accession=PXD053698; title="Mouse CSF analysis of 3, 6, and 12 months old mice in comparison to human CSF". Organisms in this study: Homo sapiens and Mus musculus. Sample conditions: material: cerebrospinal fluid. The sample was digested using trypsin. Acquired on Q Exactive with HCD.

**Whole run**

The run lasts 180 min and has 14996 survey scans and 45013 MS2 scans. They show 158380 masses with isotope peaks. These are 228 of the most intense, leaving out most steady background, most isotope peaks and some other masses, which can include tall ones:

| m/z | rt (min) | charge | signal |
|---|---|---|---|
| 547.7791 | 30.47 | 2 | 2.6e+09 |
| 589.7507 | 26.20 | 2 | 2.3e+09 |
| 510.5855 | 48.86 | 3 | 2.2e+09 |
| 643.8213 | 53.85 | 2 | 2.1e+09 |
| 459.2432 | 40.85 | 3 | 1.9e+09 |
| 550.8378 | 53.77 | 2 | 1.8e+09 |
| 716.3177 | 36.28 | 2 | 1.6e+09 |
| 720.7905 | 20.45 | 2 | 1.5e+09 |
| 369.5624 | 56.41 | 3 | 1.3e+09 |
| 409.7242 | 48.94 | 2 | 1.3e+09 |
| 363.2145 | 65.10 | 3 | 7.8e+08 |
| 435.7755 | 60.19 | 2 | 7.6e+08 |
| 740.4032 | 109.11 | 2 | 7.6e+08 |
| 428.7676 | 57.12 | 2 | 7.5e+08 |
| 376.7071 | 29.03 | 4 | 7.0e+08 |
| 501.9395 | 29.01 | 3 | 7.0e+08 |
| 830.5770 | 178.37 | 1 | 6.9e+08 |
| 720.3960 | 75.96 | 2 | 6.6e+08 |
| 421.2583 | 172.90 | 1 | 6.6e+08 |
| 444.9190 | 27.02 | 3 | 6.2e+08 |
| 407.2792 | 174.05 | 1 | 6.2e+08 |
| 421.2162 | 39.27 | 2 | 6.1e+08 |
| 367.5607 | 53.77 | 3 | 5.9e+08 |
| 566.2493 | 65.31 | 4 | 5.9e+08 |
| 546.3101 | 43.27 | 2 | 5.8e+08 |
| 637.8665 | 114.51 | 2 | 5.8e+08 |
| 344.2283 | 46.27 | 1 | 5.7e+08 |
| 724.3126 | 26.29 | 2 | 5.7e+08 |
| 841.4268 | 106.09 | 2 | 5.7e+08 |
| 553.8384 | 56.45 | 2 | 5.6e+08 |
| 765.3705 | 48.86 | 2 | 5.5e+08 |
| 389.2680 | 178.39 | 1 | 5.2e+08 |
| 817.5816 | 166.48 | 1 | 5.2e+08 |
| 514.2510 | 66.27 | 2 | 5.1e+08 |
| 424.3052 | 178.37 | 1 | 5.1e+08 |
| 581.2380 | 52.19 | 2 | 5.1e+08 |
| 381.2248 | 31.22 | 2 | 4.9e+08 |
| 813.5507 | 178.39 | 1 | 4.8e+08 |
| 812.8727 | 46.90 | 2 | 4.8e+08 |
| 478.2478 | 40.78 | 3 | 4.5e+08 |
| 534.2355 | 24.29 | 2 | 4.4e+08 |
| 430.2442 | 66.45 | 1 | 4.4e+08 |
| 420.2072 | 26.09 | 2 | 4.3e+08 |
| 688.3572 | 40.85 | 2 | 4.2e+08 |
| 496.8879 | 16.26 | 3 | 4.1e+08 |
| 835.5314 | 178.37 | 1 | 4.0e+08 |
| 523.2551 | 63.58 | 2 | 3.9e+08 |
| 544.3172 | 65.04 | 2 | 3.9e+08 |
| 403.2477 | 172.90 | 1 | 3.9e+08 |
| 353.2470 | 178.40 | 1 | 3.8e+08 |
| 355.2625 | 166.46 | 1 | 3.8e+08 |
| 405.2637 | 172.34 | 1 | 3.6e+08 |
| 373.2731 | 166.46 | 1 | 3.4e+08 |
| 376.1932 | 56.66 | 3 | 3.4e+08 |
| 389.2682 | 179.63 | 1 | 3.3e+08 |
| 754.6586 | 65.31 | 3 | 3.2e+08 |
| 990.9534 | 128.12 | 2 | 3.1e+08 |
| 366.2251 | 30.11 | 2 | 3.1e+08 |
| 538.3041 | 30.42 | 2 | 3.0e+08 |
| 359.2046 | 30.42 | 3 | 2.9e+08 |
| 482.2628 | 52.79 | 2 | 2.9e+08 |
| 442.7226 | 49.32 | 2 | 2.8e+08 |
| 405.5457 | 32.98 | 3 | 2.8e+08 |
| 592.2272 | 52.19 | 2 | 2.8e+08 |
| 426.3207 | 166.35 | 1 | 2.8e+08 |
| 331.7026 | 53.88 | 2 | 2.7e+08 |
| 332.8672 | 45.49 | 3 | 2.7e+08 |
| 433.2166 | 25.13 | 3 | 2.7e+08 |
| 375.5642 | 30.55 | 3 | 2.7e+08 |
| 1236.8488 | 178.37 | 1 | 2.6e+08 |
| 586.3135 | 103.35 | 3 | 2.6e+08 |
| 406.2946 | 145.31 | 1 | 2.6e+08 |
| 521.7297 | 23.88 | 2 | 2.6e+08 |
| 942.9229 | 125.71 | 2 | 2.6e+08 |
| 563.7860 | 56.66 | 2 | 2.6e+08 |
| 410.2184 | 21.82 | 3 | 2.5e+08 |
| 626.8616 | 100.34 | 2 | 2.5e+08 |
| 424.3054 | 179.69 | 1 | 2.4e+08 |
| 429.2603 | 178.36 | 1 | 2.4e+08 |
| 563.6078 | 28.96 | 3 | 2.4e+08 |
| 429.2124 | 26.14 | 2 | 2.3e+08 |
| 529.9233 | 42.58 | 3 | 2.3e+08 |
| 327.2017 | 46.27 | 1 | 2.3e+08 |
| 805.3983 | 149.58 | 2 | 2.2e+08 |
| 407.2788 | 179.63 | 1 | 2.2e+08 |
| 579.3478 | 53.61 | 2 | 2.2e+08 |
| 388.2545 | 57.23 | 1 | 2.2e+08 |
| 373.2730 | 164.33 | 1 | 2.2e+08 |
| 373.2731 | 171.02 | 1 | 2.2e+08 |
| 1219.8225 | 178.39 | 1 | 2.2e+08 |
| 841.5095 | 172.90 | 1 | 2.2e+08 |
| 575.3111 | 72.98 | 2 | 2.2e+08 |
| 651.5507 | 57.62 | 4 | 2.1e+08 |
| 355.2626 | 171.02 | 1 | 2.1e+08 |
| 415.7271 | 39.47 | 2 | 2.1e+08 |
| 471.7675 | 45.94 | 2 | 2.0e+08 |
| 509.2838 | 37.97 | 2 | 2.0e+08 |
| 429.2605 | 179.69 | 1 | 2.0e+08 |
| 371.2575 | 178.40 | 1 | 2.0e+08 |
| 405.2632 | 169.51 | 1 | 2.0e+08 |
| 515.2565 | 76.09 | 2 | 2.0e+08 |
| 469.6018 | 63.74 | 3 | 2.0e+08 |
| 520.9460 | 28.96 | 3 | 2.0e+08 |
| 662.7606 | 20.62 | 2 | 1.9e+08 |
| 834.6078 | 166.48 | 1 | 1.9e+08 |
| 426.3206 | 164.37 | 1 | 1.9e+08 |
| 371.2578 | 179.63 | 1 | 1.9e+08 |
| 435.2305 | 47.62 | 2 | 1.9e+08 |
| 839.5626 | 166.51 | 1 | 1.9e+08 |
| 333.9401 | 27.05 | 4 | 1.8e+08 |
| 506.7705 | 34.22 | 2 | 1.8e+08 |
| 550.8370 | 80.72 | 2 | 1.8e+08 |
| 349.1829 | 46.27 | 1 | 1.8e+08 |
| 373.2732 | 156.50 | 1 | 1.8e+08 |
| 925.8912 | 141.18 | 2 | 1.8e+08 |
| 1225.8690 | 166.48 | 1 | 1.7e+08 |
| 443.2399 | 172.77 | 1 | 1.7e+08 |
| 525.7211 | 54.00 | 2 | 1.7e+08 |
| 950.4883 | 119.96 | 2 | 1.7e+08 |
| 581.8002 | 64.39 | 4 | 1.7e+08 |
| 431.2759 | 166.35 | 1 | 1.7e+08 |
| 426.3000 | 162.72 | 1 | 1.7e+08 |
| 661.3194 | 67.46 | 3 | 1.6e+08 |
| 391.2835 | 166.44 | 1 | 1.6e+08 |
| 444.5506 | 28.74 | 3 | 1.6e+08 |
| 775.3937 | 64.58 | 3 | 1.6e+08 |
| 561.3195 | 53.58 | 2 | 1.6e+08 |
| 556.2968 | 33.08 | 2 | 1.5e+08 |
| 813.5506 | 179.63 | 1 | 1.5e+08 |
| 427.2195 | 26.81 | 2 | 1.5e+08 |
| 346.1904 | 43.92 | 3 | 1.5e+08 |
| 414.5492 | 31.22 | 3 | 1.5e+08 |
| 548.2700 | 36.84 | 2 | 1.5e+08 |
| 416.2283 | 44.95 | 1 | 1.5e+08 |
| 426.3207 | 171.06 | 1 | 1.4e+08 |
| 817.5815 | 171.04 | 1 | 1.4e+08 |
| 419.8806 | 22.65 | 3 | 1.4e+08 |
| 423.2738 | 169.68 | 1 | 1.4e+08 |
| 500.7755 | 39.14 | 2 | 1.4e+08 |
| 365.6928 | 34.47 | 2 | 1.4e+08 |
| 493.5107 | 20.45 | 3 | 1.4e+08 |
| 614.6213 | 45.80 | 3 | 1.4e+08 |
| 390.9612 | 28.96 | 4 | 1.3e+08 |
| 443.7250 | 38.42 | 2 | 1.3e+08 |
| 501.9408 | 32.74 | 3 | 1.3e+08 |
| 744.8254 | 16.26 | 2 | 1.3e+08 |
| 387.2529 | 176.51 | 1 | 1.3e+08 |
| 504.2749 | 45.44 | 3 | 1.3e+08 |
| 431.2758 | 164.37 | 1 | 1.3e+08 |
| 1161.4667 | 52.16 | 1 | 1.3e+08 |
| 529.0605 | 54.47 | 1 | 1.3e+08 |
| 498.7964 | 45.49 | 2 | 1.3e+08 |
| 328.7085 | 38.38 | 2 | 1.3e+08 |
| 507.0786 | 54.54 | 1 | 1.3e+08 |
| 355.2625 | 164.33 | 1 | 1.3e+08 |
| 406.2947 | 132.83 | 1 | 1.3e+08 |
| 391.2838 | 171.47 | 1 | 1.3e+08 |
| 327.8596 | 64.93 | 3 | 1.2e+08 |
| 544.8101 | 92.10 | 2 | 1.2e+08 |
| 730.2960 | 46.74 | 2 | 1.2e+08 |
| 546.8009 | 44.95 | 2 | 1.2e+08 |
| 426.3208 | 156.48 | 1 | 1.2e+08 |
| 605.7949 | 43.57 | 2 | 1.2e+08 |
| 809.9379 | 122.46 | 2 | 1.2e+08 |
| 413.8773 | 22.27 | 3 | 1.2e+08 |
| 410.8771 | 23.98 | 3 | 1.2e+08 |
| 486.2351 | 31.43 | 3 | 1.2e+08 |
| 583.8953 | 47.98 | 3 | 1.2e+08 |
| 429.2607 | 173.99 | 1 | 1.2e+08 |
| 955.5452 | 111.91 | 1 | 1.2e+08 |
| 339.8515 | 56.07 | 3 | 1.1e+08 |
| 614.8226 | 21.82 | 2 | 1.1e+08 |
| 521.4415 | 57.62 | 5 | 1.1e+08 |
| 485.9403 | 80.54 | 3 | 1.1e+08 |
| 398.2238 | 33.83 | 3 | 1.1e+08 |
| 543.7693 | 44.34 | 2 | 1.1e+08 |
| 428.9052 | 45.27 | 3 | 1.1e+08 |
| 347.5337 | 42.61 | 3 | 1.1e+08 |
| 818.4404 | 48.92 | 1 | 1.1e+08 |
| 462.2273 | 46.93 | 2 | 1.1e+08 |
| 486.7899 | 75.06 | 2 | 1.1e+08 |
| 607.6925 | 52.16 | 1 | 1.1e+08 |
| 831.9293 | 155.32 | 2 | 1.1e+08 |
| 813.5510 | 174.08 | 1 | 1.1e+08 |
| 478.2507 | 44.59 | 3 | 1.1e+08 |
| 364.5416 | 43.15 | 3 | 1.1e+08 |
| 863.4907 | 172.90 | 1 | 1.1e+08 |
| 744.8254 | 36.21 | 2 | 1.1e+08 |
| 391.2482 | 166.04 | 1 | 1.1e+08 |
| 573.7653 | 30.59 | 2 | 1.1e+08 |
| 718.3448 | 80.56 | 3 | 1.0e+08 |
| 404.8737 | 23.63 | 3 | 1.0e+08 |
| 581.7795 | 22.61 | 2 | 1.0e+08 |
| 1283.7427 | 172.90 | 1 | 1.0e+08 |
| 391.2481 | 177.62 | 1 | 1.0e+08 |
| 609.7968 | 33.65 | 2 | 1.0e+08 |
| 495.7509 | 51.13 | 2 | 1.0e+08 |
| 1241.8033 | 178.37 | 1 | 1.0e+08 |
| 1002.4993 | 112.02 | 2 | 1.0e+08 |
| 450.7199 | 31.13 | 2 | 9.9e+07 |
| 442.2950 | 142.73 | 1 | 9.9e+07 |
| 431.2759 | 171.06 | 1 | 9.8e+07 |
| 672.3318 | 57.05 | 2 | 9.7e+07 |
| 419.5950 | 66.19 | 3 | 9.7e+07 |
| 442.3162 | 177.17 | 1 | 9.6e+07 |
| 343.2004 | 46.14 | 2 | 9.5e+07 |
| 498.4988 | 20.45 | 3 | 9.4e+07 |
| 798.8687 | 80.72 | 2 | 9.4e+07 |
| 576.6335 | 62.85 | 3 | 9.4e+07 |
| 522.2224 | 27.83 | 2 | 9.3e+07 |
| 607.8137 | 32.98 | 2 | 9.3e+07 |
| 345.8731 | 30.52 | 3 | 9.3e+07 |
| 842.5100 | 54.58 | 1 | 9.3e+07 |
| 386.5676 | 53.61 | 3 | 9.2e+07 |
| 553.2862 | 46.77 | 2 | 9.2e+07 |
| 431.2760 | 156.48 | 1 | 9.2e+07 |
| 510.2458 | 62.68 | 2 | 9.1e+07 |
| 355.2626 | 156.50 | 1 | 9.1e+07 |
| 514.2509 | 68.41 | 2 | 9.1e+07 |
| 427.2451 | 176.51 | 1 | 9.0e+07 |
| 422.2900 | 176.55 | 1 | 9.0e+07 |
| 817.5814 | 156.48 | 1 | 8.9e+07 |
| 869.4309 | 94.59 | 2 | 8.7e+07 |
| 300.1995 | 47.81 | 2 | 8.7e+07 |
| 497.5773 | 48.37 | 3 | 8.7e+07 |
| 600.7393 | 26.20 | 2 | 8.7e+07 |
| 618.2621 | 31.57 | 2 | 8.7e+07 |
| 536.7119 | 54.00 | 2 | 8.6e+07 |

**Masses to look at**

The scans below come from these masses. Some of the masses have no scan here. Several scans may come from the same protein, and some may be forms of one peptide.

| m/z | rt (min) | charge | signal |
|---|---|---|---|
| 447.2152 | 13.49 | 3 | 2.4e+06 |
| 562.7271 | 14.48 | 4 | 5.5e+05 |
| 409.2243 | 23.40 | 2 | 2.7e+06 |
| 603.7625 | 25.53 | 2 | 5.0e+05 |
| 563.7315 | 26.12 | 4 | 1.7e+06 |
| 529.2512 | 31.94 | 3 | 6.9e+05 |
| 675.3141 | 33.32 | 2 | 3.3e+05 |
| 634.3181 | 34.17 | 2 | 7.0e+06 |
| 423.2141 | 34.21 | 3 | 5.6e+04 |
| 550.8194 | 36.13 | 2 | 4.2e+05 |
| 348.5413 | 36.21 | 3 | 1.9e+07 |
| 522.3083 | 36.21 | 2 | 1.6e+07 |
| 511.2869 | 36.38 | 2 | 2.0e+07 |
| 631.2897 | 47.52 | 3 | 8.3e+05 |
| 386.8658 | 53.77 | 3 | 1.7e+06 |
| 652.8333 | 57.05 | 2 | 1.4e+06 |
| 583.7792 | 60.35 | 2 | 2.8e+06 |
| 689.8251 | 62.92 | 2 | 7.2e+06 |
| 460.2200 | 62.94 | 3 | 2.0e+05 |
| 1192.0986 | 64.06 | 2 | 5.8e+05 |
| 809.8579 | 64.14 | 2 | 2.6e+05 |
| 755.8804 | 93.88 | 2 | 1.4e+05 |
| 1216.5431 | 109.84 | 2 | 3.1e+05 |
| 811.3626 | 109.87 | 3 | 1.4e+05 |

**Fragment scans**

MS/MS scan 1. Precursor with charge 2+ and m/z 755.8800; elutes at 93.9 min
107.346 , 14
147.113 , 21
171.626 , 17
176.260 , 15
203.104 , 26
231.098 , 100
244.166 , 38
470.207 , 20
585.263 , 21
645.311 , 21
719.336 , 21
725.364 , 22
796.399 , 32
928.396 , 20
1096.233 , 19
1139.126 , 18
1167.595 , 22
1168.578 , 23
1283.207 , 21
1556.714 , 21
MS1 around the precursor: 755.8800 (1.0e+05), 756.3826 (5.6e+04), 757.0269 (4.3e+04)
What each peak is: y1 +K (147.113) | y3 +C(cam)Y (470.207) | y6 +GVV (725.364) | y7 +A (796.399) | y11 (1167.595) | b2 +TE (231.098) | a2 (203.104)
Plausible peptides: {"TELSNGLAGVVC(cam)YK": 0.90}
Source protein: Complement factor I (Cfi, Q61129)

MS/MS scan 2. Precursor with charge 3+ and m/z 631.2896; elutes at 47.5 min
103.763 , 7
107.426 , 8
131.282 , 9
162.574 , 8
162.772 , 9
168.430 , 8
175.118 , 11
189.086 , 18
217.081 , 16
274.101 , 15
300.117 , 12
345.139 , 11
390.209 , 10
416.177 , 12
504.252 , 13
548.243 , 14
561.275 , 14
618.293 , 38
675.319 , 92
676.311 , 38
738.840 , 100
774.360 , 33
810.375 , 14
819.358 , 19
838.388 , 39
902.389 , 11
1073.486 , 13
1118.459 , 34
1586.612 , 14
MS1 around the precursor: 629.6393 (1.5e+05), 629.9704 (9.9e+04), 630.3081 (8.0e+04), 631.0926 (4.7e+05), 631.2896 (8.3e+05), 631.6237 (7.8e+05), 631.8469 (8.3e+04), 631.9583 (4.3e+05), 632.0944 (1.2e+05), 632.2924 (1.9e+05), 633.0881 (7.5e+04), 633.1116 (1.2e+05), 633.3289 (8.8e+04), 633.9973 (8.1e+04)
What each peak is: y1 +R (175.118) | y3 +TN (390.209) | y5 +GG (504.252) | y6 +G (561.275) | y7 +G (618.293) | y8 +G (675.319) | y12²⁺ (548.243) | y16²⁺ (738.840) | y17²⁺ +A (774.360) | y19²⁺ +GA (838.388) | b2 +TD (217.081) | b3 +G (274.101) | b4 +A (345.139) | b5 +A (416.177) | b12 (1118.459) | a2 (189.086)
Plausible peptides: {"TDGAAPNVAPSDVGGGGGTNR plus a sodium ion in place of a proton (+21.982 Da), site not determined": 0.90}
Source protein: Contactin-1 (Cntn1, P12960)

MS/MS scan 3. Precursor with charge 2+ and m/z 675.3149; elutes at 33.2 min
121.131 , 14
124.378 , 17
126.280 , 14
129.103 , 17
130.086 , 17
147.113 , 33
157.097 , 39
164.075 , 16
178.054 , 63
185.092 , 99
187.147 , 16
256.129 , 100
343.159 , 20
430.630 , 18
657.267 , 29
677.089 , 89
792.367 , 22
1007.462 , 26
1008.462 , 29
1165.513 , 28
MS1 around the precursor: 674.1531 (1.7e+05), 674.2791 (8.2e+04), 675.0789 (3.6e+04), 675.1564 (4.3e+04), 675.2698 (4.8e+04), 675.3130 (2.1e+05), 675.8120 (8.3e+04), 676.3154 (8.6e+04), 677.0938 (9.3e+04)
What each peak is: y1 +K (147.113) | y7 (792.367) | y9 +SQ (1007.462) | y11 +AS (1165.513) | b2 +SP (185.092) | b3 +A (256.129) | b4 +S (343.159) | y1-H2O (129.103) | y1-NH3 (130.086) | a2 (157.097) | y9 M+1 (1008.462)
Plausible peptides: {"SPASSQGPMC(cam)TVK": 0.90}
Source protein: A disintegrin and metalloproteinase with thrombospondin motifs 4 (Adamts4, Q8BNJ2)

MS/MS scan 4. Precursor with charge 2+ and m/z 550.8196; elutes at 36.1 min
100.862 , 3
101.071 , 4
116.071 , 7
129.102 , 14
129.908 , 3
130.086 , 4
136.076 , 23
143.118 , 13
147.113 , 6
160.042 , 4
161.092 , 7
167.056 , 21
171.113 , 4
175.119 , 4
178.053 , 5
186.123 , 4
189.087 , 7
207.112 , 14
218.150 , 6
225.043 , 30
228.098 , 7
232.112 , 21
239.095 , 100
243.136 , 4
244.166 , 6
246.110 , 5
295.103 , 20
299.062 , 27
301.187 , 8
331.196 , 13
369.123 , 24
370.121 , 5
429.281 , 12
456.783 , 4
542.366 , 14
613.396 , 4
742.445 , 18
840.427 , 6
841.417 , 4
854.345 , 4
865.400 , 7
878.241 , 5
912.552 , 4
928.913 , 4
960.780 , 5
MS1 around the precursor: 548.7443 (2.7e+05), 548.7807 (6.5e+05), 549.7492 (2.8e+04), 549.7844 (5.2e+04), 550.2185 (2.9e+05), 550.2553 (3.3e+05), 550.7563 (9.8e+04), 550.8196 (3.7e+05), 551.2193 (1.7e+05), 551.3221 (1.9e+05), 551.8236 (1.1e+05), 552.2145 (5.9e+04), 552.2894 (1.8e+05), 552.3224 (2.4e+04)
What each peak is: y1 +K (147.113) | y2 +P (244.166) | y3 +K(cam) (429.281) | y4 +I (542.366) | y5 +A (613.396) | y6 +E (742.445) | y8 +GI (912.552) | y8²⁺ (456.783) | b2 +ST (189.087) | b3 +G (246.110) | y1-H2O (129.102) | y1-NH3 (130.086) | b3-H2O (228.098) | a2 (161.092)
Plausible peptides: {"STGIEAIK(cam)PK": 0.75}
Source protein: Complement factor H (Cfh, P06909), if the peptide is right

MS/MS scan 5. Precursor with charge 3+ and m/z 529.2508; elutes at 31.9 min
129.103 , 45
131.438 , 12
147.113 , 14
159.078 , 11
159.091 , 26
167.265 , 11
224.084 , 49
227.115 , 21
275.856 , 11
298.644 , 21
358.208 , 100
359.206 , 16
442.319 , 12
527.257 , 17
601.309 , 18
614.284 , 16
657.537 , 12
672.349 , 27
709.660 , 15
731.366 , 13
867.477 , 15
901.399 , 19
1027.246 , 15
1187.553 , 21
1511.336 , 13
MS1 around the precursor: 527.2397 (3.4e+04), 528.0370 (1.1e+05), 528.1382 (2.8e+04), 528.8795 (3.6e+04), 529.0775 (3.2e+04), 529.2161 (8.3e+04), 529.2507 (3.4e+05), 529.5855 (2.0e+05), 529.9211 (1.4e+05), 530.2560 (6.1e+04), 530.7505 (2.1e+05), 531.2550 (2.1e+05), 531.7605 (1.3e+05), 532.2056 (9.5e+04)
What each peak is: y1 +K (147.113) | y3 +PN (358.208) | y5 +GW (601.309) | y6 +A (672.349) | y9 +GGD (901.399) | b5 (527.257) | b6 +S (614.284) | y1-H2O (129.103) | b2-NH3 (227.115) | b6-H2O²⁺ (298.644) | internal SA (159.078) | imm. W (159.091)
Plausible peptides: {"SRPGESAGGDAGWPNK": 0.90}
Source protein: Extracellular serine/threonine protein kinase FAM20C (Fam20c, Q5MJS3)

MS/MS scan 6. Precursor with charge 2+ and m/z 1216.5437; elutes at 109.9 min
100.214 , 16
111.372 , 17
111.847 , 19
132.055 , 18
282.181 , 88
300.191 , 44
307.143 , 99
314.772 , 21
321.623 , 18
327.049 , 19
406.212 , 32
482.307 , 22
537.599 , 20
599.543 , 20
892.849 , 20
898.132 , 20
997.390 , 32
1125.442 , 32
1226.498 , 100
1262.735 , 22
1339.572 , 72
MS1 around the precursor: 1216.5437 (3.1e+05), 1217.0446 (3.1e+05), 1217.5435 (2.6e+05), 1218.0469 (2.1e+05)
What each peak is: y2 +C(cam)K (307.143) | y3 +V (406.212) | y8 (997.390) | y9 +Q (1125.442) | y10 +T (1226.498) | y11 +L (1339.572) | b3 +LSV (300.191) | b3-H2O (282.181)
Plausible peptides: {"LSVLC(cam)QDNYLTQDSEEMVC(cam)K": 0.90}
Source protein: Complement factor H (Cfh, P06909)

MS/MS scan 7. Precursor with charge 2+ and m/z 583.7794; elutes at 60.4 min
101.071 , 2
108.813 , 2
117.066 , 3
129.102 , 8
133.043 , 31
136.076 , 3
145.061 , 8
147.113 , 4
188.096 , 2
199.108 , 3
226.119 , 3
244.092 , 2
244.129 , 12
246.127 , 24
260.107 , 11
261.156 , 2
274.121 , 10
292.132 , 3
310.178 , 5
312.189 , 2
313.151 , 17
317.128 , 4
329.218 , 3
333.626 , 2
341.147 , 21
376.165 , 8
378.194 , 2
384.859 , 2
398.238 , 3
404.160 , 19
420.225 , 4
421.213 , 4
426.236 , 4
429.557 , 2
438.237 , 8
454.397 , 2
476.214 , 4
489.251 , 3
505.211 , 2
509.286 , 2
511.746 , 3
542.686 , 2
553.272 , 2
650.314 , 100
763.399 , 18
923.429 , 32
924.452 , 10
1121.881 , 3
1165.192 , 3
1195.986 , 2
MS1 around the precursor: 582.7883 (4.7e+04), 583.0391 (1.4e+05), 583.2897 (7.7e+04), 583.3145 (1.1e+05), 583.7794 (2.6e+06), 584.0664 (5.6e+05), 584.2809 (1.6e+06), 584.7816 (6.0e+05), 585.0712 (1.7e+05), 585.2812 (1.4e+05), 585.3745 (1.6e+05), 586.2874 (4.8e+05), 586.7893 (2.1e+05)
What each peak is: y1 +K (147.113) | y2 +Y (310.178) | y3 +Q (438.237) | y5 +PD (650.314) | y6 +I (763.399) | y7 +C(cam) (923.429) | b2 +SG (145.061) | b3 +V (244.129) | b4 +C(cam) (404.160) | y1-H2O (129.102) | y3-H2O (420.225) | y3-NH3 (421.213) | b3-H2O (226.119) | a2 (117.066) | a4 (376.165) | internal DQ (244.092) | internal C(cam)I-CO (246.127) | internal VC(cam) (260.107) | internal C(cam)I (274.121) | internal QY (292.132) | internal GVC(cam) (317.128) | internal PDQ (341.147) | imm. Q (101.071) | imm. C(cam) (133.043) | imm. Y (136.076)
Plausible peptides: {"SGVC(cam)IPDQYK": 0.99}
Source protein: Complement factor I (Cfi, Q61129)

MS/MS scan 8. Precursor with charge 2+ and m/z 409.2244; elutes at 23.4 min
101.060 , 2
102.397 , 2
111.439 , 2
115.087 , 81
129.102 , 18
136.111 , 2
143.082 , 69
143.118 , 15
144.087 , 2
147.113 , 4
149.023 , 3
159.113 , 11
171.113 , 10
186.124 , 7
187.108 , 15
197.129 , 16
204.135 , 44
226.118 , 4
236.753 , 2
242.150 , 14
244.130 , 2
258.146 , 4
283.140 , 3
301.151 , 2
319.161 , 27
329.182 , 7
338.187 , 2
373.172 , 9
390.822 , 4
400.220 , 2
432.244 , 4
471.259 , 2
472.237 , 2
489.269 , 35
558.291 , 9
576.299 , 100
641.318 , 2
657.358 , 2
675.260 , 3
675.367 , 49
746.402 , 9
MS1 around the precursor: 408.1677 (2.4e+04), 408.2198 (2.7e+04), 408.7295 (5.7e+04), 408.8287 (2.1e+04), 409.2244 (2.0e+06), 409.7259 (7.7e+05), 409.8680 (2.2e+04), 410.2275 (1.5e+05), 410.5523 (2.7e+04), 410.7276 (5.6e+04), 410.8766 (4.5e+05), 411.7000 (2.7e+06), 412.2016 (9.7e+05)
What each peak is: y1 +K (147.113) | y4 +DVA (432.244) | y5 +G (489.269) | y6 +S (576.299) | y7 +V (675.367) | y7²⁺ (338.187) | y8 +A (746.402) | b2 +AA (143.082) | b3 +V (242.150) | b4 +S (329.182) | y1-H2O (129.102) | y5-H2O (471.259) | y5-NH3 (472.237) | y6-H2O (558.291) | y7-H2O (657.358) | a2 (115.087) | p-H2O²⁺ (400.220) | internal AV-CO (143.118) | internal VS-CO (159.113) | internal AV (171.113) | internal VS (187.108) | internal VSG-H2O (226.118) | internal VSG (244.130) | internal AVS (258.146) | b2 M+1 (144.087)
Plausible peptides: {"AAVSGDVAK": 0.55, "AASVGDVAK": 0.20}
Two adjacent residues could be the other way round.

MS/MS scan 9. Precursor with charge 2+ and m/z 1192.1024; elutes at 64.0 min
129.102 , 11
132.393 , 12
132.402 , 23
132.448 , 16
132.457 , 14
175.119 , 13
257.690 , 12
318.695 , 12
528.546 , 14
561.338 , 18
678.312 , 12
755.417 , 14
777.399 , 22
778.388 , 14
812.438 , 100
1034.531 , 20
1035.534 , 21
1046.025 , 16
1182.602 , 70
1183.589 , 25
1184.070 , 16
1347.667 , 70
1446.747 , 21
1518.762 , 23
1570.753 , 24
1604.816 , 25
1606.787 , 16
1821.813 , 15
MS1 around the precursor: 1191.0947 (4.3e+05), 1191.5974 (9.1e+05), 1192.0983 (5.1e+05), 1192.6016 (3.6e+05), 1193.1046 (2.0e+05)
What each peak is: none
Plausible peptides: unknown

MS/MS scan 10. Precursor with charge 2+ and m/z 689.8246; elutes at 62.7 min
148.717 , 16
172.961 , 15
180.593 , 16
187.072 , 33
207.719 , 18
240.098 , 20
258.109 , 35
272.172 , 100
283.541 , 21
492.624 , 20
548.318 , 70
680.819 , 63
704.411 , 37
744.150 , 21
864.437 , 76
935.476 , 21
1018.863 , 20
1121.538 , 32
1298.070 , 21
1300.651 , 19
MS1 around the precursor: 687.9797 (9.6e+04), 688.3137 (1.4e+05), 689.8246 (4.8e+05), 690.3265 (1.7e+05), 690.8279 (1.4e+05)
What each peak is: y2 +PR (272.172) | y4 +YI (548.318) | y6 +GV (704.411) | y7 +C(cam) (864.437) | y8 +A (935.476) | y10 +GE (1121.538) | b2 +QE (258.109) | b2-H2O (240.098) | p-H2O²⁺ (680.819) | internal EG (187.072)
Plausible peptides: {"QEGEAC(cam)GVYIPR": 0.99}
Source protein: Insulin-like growth factor-binding protein 2 (Igfbp2, P47877)

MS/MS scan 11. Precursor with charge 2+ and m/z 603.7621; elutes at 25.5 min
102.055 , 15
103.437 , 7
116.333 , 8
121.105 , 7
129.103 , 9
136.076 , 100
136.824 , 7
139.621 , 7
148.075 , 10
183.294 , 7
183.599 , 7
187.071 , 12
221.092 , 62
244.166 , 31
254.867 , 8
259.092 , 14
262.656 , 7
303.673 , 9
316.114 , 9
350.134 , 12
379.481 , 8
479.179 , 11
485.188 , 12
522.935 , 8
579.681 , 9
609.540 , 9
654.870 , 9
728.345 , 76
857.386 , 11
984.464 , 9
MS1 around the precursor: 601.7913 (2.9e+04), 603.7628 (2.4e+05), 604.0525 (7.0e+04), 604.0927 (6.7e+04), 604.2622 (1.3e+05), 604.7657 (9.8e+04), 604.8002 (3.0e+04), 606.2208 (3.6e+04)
What each peak is: y2 +PK (244.166) | y6 (728.345) | y7 +E (857.386) | b2 +YG (221.092) | b3 +E (350.134) | b4 +E (479.179) | y1-H2O (129.103) | internal GE (187.071) | internal EE (259.092) | internal GEE (316.114) | internal EEPE (485.188) | imm. E (102.055) | imm. Y (136.076)
Plausible peptides: {"YGEEPEEEPK": 0.90}
Source protein: Adhesion G protein-coupled receptor B2 (ADGRB2, O60241, Homo sapiens)

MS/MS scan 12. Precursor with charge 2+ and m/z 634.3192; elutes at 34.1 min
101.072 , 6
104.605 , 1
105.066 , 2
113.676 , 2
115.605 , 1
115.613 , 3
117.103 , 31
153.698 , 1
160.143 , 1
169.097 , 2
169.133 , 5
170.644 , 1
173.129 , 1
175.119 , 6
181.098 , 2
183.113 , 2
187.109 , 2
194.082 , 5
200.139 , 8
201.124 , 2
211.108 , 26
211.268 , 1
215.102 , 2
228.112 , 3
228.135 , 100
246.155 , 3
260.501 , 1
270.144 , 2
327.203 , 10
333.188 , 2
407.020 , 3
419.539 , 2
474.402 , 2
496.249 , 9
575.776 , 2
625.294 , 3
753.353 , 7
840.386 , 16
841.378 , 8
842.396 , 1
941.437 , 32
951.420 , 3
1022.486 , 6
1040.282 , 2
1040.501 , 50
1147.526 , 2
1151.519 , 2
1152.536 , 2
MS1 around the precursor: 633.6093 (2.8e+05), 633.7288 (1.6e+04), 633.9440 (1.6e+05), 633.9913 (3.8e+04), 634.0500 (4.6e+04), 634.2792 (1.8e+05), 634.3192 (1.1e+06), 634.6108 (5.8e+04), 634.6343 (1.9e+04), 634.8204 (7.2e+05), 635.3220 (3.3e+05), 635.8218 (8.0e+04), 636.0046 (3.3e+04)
What each peak is: y1 +R (175.119) | y2 +A (246.155) | y3 +S (333.188) | y4 +Y (496.249) | y5 +E (625.294) | y6 +Q (753.353) | y7 +S (840.386) | y8 +T (941.437) | y9 +V (1040.501) | b2 +VQ (228.135) | b3 +V (327.203) | b9 (1022.486) | y10-H2O²⁺ (575.776) | b2-NH3 (211.108) | a2 (200.139) | internal VT-CO (173.129) | internal VT-H2O (183.113) | internal VT (201.124) | imm. Q (101.072)
Plausible peptides: {"VQVTSQEYSAR": 0.99}
Source protein: Contactin-1 (Cntn1, P12960)

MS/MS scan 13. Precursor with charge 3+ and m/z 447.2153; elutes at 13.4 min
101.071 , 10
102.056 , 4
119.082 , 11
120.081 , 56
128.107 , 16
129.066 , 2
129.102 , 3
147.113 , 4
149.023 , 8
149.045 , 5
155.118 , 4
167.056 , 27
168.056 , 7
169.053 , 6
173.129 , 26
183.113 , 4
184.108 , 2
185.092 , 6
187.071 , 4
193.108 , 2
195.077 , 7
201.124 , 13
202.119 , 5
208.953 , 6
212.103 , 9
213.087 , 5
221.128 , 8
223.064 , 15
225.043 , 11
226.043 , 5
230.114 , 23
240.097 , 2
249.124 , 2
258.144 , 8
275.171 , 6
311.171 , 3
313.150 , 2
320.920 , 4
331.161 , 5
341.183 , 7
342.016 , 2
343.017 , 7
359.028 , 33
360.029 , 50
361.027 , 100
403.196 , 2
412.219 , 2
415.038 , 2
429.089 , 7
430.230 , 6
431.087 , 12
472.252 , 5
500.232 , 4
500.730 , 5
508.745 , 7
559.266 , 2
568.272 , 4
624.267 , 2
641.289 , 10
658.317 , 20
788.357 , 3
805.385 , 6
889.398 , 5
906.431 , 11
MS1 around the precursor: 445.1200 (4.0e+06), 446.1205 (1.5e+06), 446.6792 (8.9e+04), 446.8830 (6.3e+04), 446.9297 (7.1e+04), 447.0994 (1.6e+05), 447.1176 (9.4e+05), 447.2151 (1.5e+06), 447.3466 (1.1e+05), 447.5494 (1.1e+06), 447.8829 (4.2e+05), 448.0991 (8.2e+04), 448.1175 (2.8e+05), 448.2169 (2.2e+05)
What each peak is: y1 +K (147.113) | y3 +GA (275.171) | y4²⁺ +Q (202.119) | y7 +C(cam)EL (805.385) | y7²⁺ (403.196) | y1-H2O (129.102) | y2-NH3 (201.124) | y3-NH3 (258.144) | y7-NH3 (788.357) | imm. Q (101.071) | imm. E (102.056)
Plausible peptides: {"NKYEC(cam)ELQGAK": 0.65}
Source protein: Breast cancer metastasis-suppressor 1 homolog (Brms1, Q99N20), if the peptide is right

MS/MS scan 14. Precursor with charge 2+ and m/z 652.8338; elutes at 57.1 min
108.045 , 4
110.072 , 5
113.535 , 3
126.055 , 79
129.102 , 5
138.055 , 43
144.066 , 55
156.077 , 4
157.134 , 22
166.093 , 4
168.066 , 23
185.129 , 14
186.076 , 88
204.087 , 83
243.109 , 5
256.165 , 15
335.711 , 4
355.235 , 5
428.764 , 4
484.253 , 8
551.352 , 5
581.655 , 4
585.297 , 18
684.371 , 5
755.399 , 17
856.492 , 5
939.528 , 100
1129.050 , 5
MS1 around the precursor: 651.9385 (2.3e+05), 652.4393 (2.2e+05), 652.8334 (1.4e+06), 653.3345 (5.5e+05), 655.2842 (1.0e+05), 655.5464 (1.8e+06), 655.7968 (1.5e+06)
What each peak is: y1 +H (156.077) | y2 +S (243.109) | y4 +LQ (484.253) | y5 +T (585.297) | y6 +V (684.371) | y7 +A (755.399) | b2 +AI (185.129) | b3 +A (256.165) | b4 +V (355.235) | b6-H2O (551.352) | a2 (157.134) | oxonium HexNAc fragment (138.055) | oxonium HexNAc fragment (144.066) | oxonium HexNAc-2H2O (168.066) | oxonium HexNAc-H2O (186.076) | oxonium HexNAc (204.087) | Y0 (939.528) | imm. H (110.072)
Plausible peptides: {"AIAVTLQSH + O-linked sugar of composition HexNAc1Hex1 (+365.132 Da) (site open)": 0.90}
Source protein: Protein YIPF3 (Yipf3, Q3UDR8)

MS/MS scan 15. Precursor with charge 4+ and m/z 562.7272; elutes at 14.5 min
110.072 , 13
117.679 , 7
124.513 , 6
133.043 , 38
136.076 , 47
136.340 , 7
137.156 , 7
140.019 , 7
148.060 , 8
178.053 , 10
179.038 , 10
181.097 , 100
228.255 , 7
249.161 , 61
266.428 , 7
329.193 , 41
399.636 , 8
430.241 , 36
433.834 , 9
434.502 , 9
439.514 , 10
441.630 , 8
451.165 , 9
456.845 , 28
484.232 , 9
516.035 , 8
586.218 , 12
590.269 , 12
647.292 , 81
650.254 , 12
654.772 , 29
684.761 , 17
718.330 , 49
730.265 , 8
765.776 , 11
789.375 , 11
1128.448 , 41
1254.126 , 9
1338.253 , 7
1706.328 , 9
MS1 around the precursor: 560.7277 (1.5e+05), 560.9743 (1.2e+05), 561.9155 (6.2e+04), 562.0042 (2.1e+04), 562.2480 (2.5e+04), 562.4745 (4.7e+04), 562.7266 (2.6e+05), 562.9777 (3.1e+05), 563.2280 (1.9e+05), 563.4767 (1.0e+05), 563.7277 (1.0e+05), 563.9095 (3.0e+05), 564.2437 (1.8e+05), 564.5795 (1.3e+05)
What each peak is: y3 +GPR (329.193) | y4 +T (430.241) | y5 +C(cam) (590.269) | y6 +G (647.292) | y7 +A (718.330) | y8 +A (789.375) | b10²⁺ (586.218) | b11²⁺ +Q (650.254) | b11³⁺ (433.834) | b12²⁺ +C(cam) (730.265) | b13²⁺ +A (765.776) | imm. H (110.072) | imm. C(cam) (133.043)
Plausible peptides: {"GRSPSDC(cam)C(cam)HNQC(cam)AAGC(cam)TGPR": 0.90}
Source protein: Epidermal growth factor receptor (Egfr, Q01279)

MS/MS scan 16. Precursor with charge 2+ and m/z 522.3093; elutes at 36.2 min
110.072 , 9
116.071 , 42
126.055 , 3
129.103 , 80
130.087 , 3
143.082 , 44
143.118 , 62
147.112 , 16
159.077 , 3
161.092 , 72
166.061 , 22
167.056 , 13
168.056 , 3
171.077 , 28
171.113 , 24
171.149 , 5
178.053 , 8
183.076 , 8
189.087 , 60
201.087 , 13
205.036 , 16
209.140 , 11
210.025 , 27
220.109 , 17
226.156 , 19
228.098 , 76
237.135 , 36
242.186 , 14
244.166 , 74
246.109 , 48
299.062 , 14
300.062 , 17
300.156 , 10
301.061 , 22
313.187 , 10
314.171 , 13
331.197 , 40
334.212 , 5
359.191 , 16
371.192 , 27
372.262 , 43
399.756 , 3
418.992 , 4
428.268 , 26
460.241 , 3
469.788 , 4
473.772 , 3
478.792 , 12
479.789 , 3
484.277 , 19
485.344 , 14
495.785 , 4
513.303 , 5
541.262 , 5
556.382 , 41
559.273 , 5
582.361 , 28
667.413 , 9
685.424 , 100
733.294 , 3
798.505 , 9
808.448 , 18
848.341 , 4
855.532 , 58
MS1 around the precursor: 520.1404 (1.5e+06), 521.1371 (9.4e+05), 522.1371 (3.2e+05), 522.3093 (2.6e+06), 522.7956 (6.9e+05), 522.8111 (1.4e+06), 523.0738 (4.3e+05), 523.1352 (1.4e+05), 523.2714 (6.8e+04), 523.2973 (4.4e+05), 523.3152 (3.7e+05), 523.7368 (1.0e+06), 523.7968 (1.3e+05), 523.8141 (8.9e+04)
What each peak is: y1 +K (147.112) | y2 +P (244.166) | y3 +K (372.262) | y4 +I (485.344) | y5 +A (556.382) | y6 +E (685.424) | y7 +I (798.505) | y7²⁺ (399.756) | y8 +G (855.532) | y8²⁺ (428.268) | y9²⁺ +T (478.792) | b2 +ST (189.087) | b3 +G (246.109) | b4 +I (359.191) | b6 +EA (559.273) | y1-H2O (129.103) | y1-NH3 (130.087) | y2-H2O (226.156) | y6-H2O (667.413) | y6-H2O²⁺ (334.212) | y9-H2O²⁺ (469.788) | b2-H2O (171.077) | b3-H2O (228.098) | b6-H2O (541.262) | a2 (161.092) | a4 (331.197) | p-H2O²⁺ (513.303) | internal GI-CO (143.118) | internal TG (159.077) | internal GI (171.113) | internal EA-H2O (183.076) | internal EA (201.087) | internal IK (242.186) | internal GIE (300.156) | internal IEA (314.171) | internal GIEA (371.192)
Plausible peptides: {"STGIEAIKPK": 0.99}
Source protein: Complement factor H (Cfh, P06909)

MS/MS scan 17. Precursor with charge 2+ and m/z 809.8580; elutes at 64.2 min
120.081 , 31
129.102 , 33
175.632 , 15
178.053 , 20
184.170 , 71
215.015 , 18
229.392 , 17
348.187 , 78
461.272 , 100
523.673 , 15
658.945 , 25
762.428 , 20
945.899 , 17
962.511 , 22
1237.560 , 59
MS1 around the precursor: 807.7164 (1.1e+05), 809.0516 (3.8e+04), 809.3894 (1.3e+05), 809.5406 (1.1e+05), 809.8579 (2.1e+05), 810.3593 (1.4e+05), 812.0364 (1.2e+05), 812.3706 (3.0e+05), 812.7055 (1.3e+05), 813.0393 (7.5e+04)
What each peak is: y3 +SNK (348.187) | y4 +L (461.272) | y7 +TTV (762.428) | y9 +AE (962.511) | y11 +DC(cam) (1237.560) | y1-H2O (129.102) | imm. F (120.081)
Plausible peptides: {"FSM(ox)DC(cam)AETTVLSNK": 0.90}
Source protein: Neurexin-3 (Nrxn3, Q6P9K9)

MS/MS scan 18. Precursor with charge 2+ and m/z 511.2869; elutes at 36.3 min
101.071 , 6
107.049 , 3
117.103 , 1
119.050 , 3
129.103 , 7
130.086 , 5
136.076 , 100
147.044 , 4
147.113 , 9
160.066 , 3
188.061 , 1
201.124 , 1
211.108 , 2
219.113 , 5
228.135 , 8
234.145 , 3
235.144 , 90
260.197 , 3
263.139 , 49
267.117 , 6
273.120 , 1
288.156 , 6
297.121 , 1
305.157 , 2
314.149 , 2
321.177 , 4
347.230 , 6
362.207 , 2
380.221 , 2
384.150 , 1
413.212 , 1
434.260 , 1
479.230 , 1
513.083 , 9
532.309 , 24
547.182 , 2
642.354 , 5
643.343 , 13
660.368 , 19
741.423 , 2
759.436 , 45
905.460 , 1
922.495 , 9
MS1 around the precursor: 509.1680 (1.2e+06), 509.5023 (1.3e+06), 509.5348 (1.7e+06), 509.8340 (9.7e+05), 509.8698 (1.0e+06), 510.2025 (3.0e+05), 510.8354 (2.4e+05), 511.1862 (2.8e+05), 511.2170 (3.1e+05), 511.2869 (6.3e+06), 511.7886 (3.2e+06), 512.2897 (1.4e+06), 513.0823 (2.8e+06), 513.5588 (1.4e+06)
What each peak is: y1 +K (147.113) | y2 +L (260.197) | y3 +S (347.230) | y5 +GQ (532.309) | y6 +Q (660.368) | y7 +V (759.436) | y7²⁺ (380.221) | y8 +Y (922.495) | b2 +VY (263.139) | b3 +V (362.207) | y1-H2O (129.103) | y1-NH3 (130.086) | y6-H2O (642.354) | y6-NH3 (643.343) | y7-H2O (741.423) | a2 (235.144) | internal SL (201.124) | internal VQ (228.135) | internal GQS (273.120) | internal QGQ (314.149) | internal VQGQ (413.212) | imm. Q (101.071) | imm. Y (136.076)
Plausible peptides: {"VYVQGQSLK": 0.99}
Source protein: Complement factor H (Cfh, P06909)

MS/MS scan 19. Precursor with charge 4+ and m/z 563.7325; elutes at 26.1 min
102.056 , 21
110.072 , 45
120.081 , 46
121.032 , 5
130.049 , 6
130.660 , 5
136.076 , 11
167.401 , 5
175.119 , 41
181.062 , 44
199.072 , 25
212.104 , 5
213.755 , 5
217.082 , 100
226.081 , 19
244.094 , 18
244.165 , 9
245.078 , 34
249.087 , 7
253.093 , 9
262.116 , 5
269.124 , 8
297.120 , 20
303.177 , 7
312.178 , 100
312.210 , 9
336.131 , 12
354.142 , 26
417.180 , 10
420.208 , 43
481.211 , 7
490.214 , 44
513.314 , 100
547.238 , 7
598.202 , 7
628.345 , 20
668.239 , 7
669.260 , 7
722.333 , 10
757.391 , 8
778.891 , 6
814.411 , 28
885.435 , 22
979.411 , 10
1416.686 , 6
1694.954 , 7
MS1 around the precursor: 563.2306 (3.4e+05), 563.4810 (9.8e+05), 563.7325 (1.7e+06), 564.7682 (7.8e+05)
What each peak is: y1 +R (175.119) | y2 +H (312.178) | y6 (722.333) | y8 +PC(cam) (979.411) | y8²⁺ (490.214) | y9²⁺ +N (547.238) | y12³⁺ +NSF (481.211) | b2 +DE (245.078) | b5 +SEH (598.202) | a2 (217.082) | internal PN (212.104) | internal HD (253.093) | internal SEH-H2O (336.131) | internal SEH (354.142) | imm. E (102.056) | imm. H (110.072) | imm. F (120.081)
Plausible peptides: {"DESEHPNNSFNPC(cam)SAHDHR with an M+2 precursor": 0.90}
Source protein: Insulin-like growth factor-binding protein 4 (Igfbp4, P47879)

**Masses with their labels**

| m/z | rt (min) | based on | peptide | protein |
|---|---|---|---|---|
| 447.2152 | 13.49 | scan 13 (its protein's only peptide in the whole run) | NKYEC(cam)ELQGAK (uncertain) | Brms1, if the peptide is right (rests on one peptide) |
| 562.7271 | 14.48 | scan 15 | GRSPSDC(cam)C(cam)HNQC(cam)AAGC(cam)TGPR | Egfr |
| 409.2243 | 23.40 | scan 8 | AAVSGDVAK (uncertain) | - |
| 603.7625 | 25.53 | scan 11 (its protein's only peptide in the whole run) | YGEEPEEEPK | ADGRB2 (rests on one peptide) |
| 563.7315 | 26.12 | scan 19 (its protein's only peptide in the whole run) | DESEHPNNSFNPC(cam)SAHDHR with an M+2 precursor | Igfbp4 (rests on one peptide) |
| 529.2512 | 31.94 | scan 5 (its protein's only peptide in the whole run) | SRPGESAGGDAGWPNK | Fam20c (rests on one peptide) |
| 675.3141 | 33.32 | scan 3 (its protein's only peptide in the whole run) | SPASSQGPMC(cam)TVK | Adamts4 (rests on one peptide) |
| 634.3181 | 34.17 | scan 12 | VQVTSQEYSAR | Cntn1 |
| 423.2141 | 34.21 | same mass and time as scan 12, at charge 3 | VQVTSQEYSAR | Cntn1 |
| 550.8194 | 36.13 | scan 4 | STGIEAIK(cam)PK (uncertain) | Cfh, if the peptide is right |
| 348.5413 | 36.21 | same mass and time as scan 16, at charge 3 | STGIEAIKPK | Cfh |
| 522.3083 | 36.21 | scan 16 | STGIEAIKPK | Cfh |
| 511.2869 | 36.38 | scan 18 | VYVQGQSLK | Cfh |
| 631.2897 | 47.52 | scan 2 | TDGAAPNVAPSDVGGGGGTNR, carrying a sodium ion in place of a proton (+21.982 Da) at an undetermined site | Cntn1 |
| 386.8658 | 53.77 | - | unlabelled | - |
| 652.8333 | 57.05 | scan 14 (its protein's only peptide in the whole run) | AIAVTLQSH plus O-linked sugar of composition HexNAc1Hex1 (+365.132 Da), site not determined | Yipf3 (rests on one peptide) |
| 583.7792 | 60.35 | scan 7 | SGVC(cam)IPDQYK | Cfi |
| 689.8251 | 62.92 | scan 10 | QEGEAC(cam)GVYIPR | Igfbp2 |
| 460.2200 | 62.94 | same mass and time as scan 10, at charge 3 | QEGEAC(cam)GVYIPR | Igfbp2 |
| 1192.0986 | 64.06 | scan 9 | unlabelled | - |
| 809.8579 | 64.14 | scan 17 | FSM(ox)DC(cam)AETTVLSNK | Nrxn3 |
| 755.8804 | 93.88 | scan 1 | TELSNGLAGVVC(cam)YK | Cfi |
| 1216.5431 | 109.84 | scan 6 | LSVLC(cam)QDNYLTQDSEEMVC(cam)K | Cfh |
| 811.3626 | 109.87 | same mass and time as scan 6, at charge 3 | LSVLC(cam)QDNYLTQDSEEMVC(cam)K | Cfh |

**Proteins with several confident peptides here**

- Scans 1 and 7: 2 peptides of Complement factor I (Cfi, Q61129). These scans cover residues 208-221 and 273-282 of its 603 residues.
- Scans 2 and 12: 2 peptides of Contactin-1 (Cntn1, P12960). These scans cover residues 703-723 and 859-869 of its 1020 residues.
- Scans 6, 16 and 18: 3 peptides of Complement factor H (Cfh, P06909). These scans cover residues 405-413, 757-766 and 832-851 of its 1234 residues. Scan 4 may belong here too.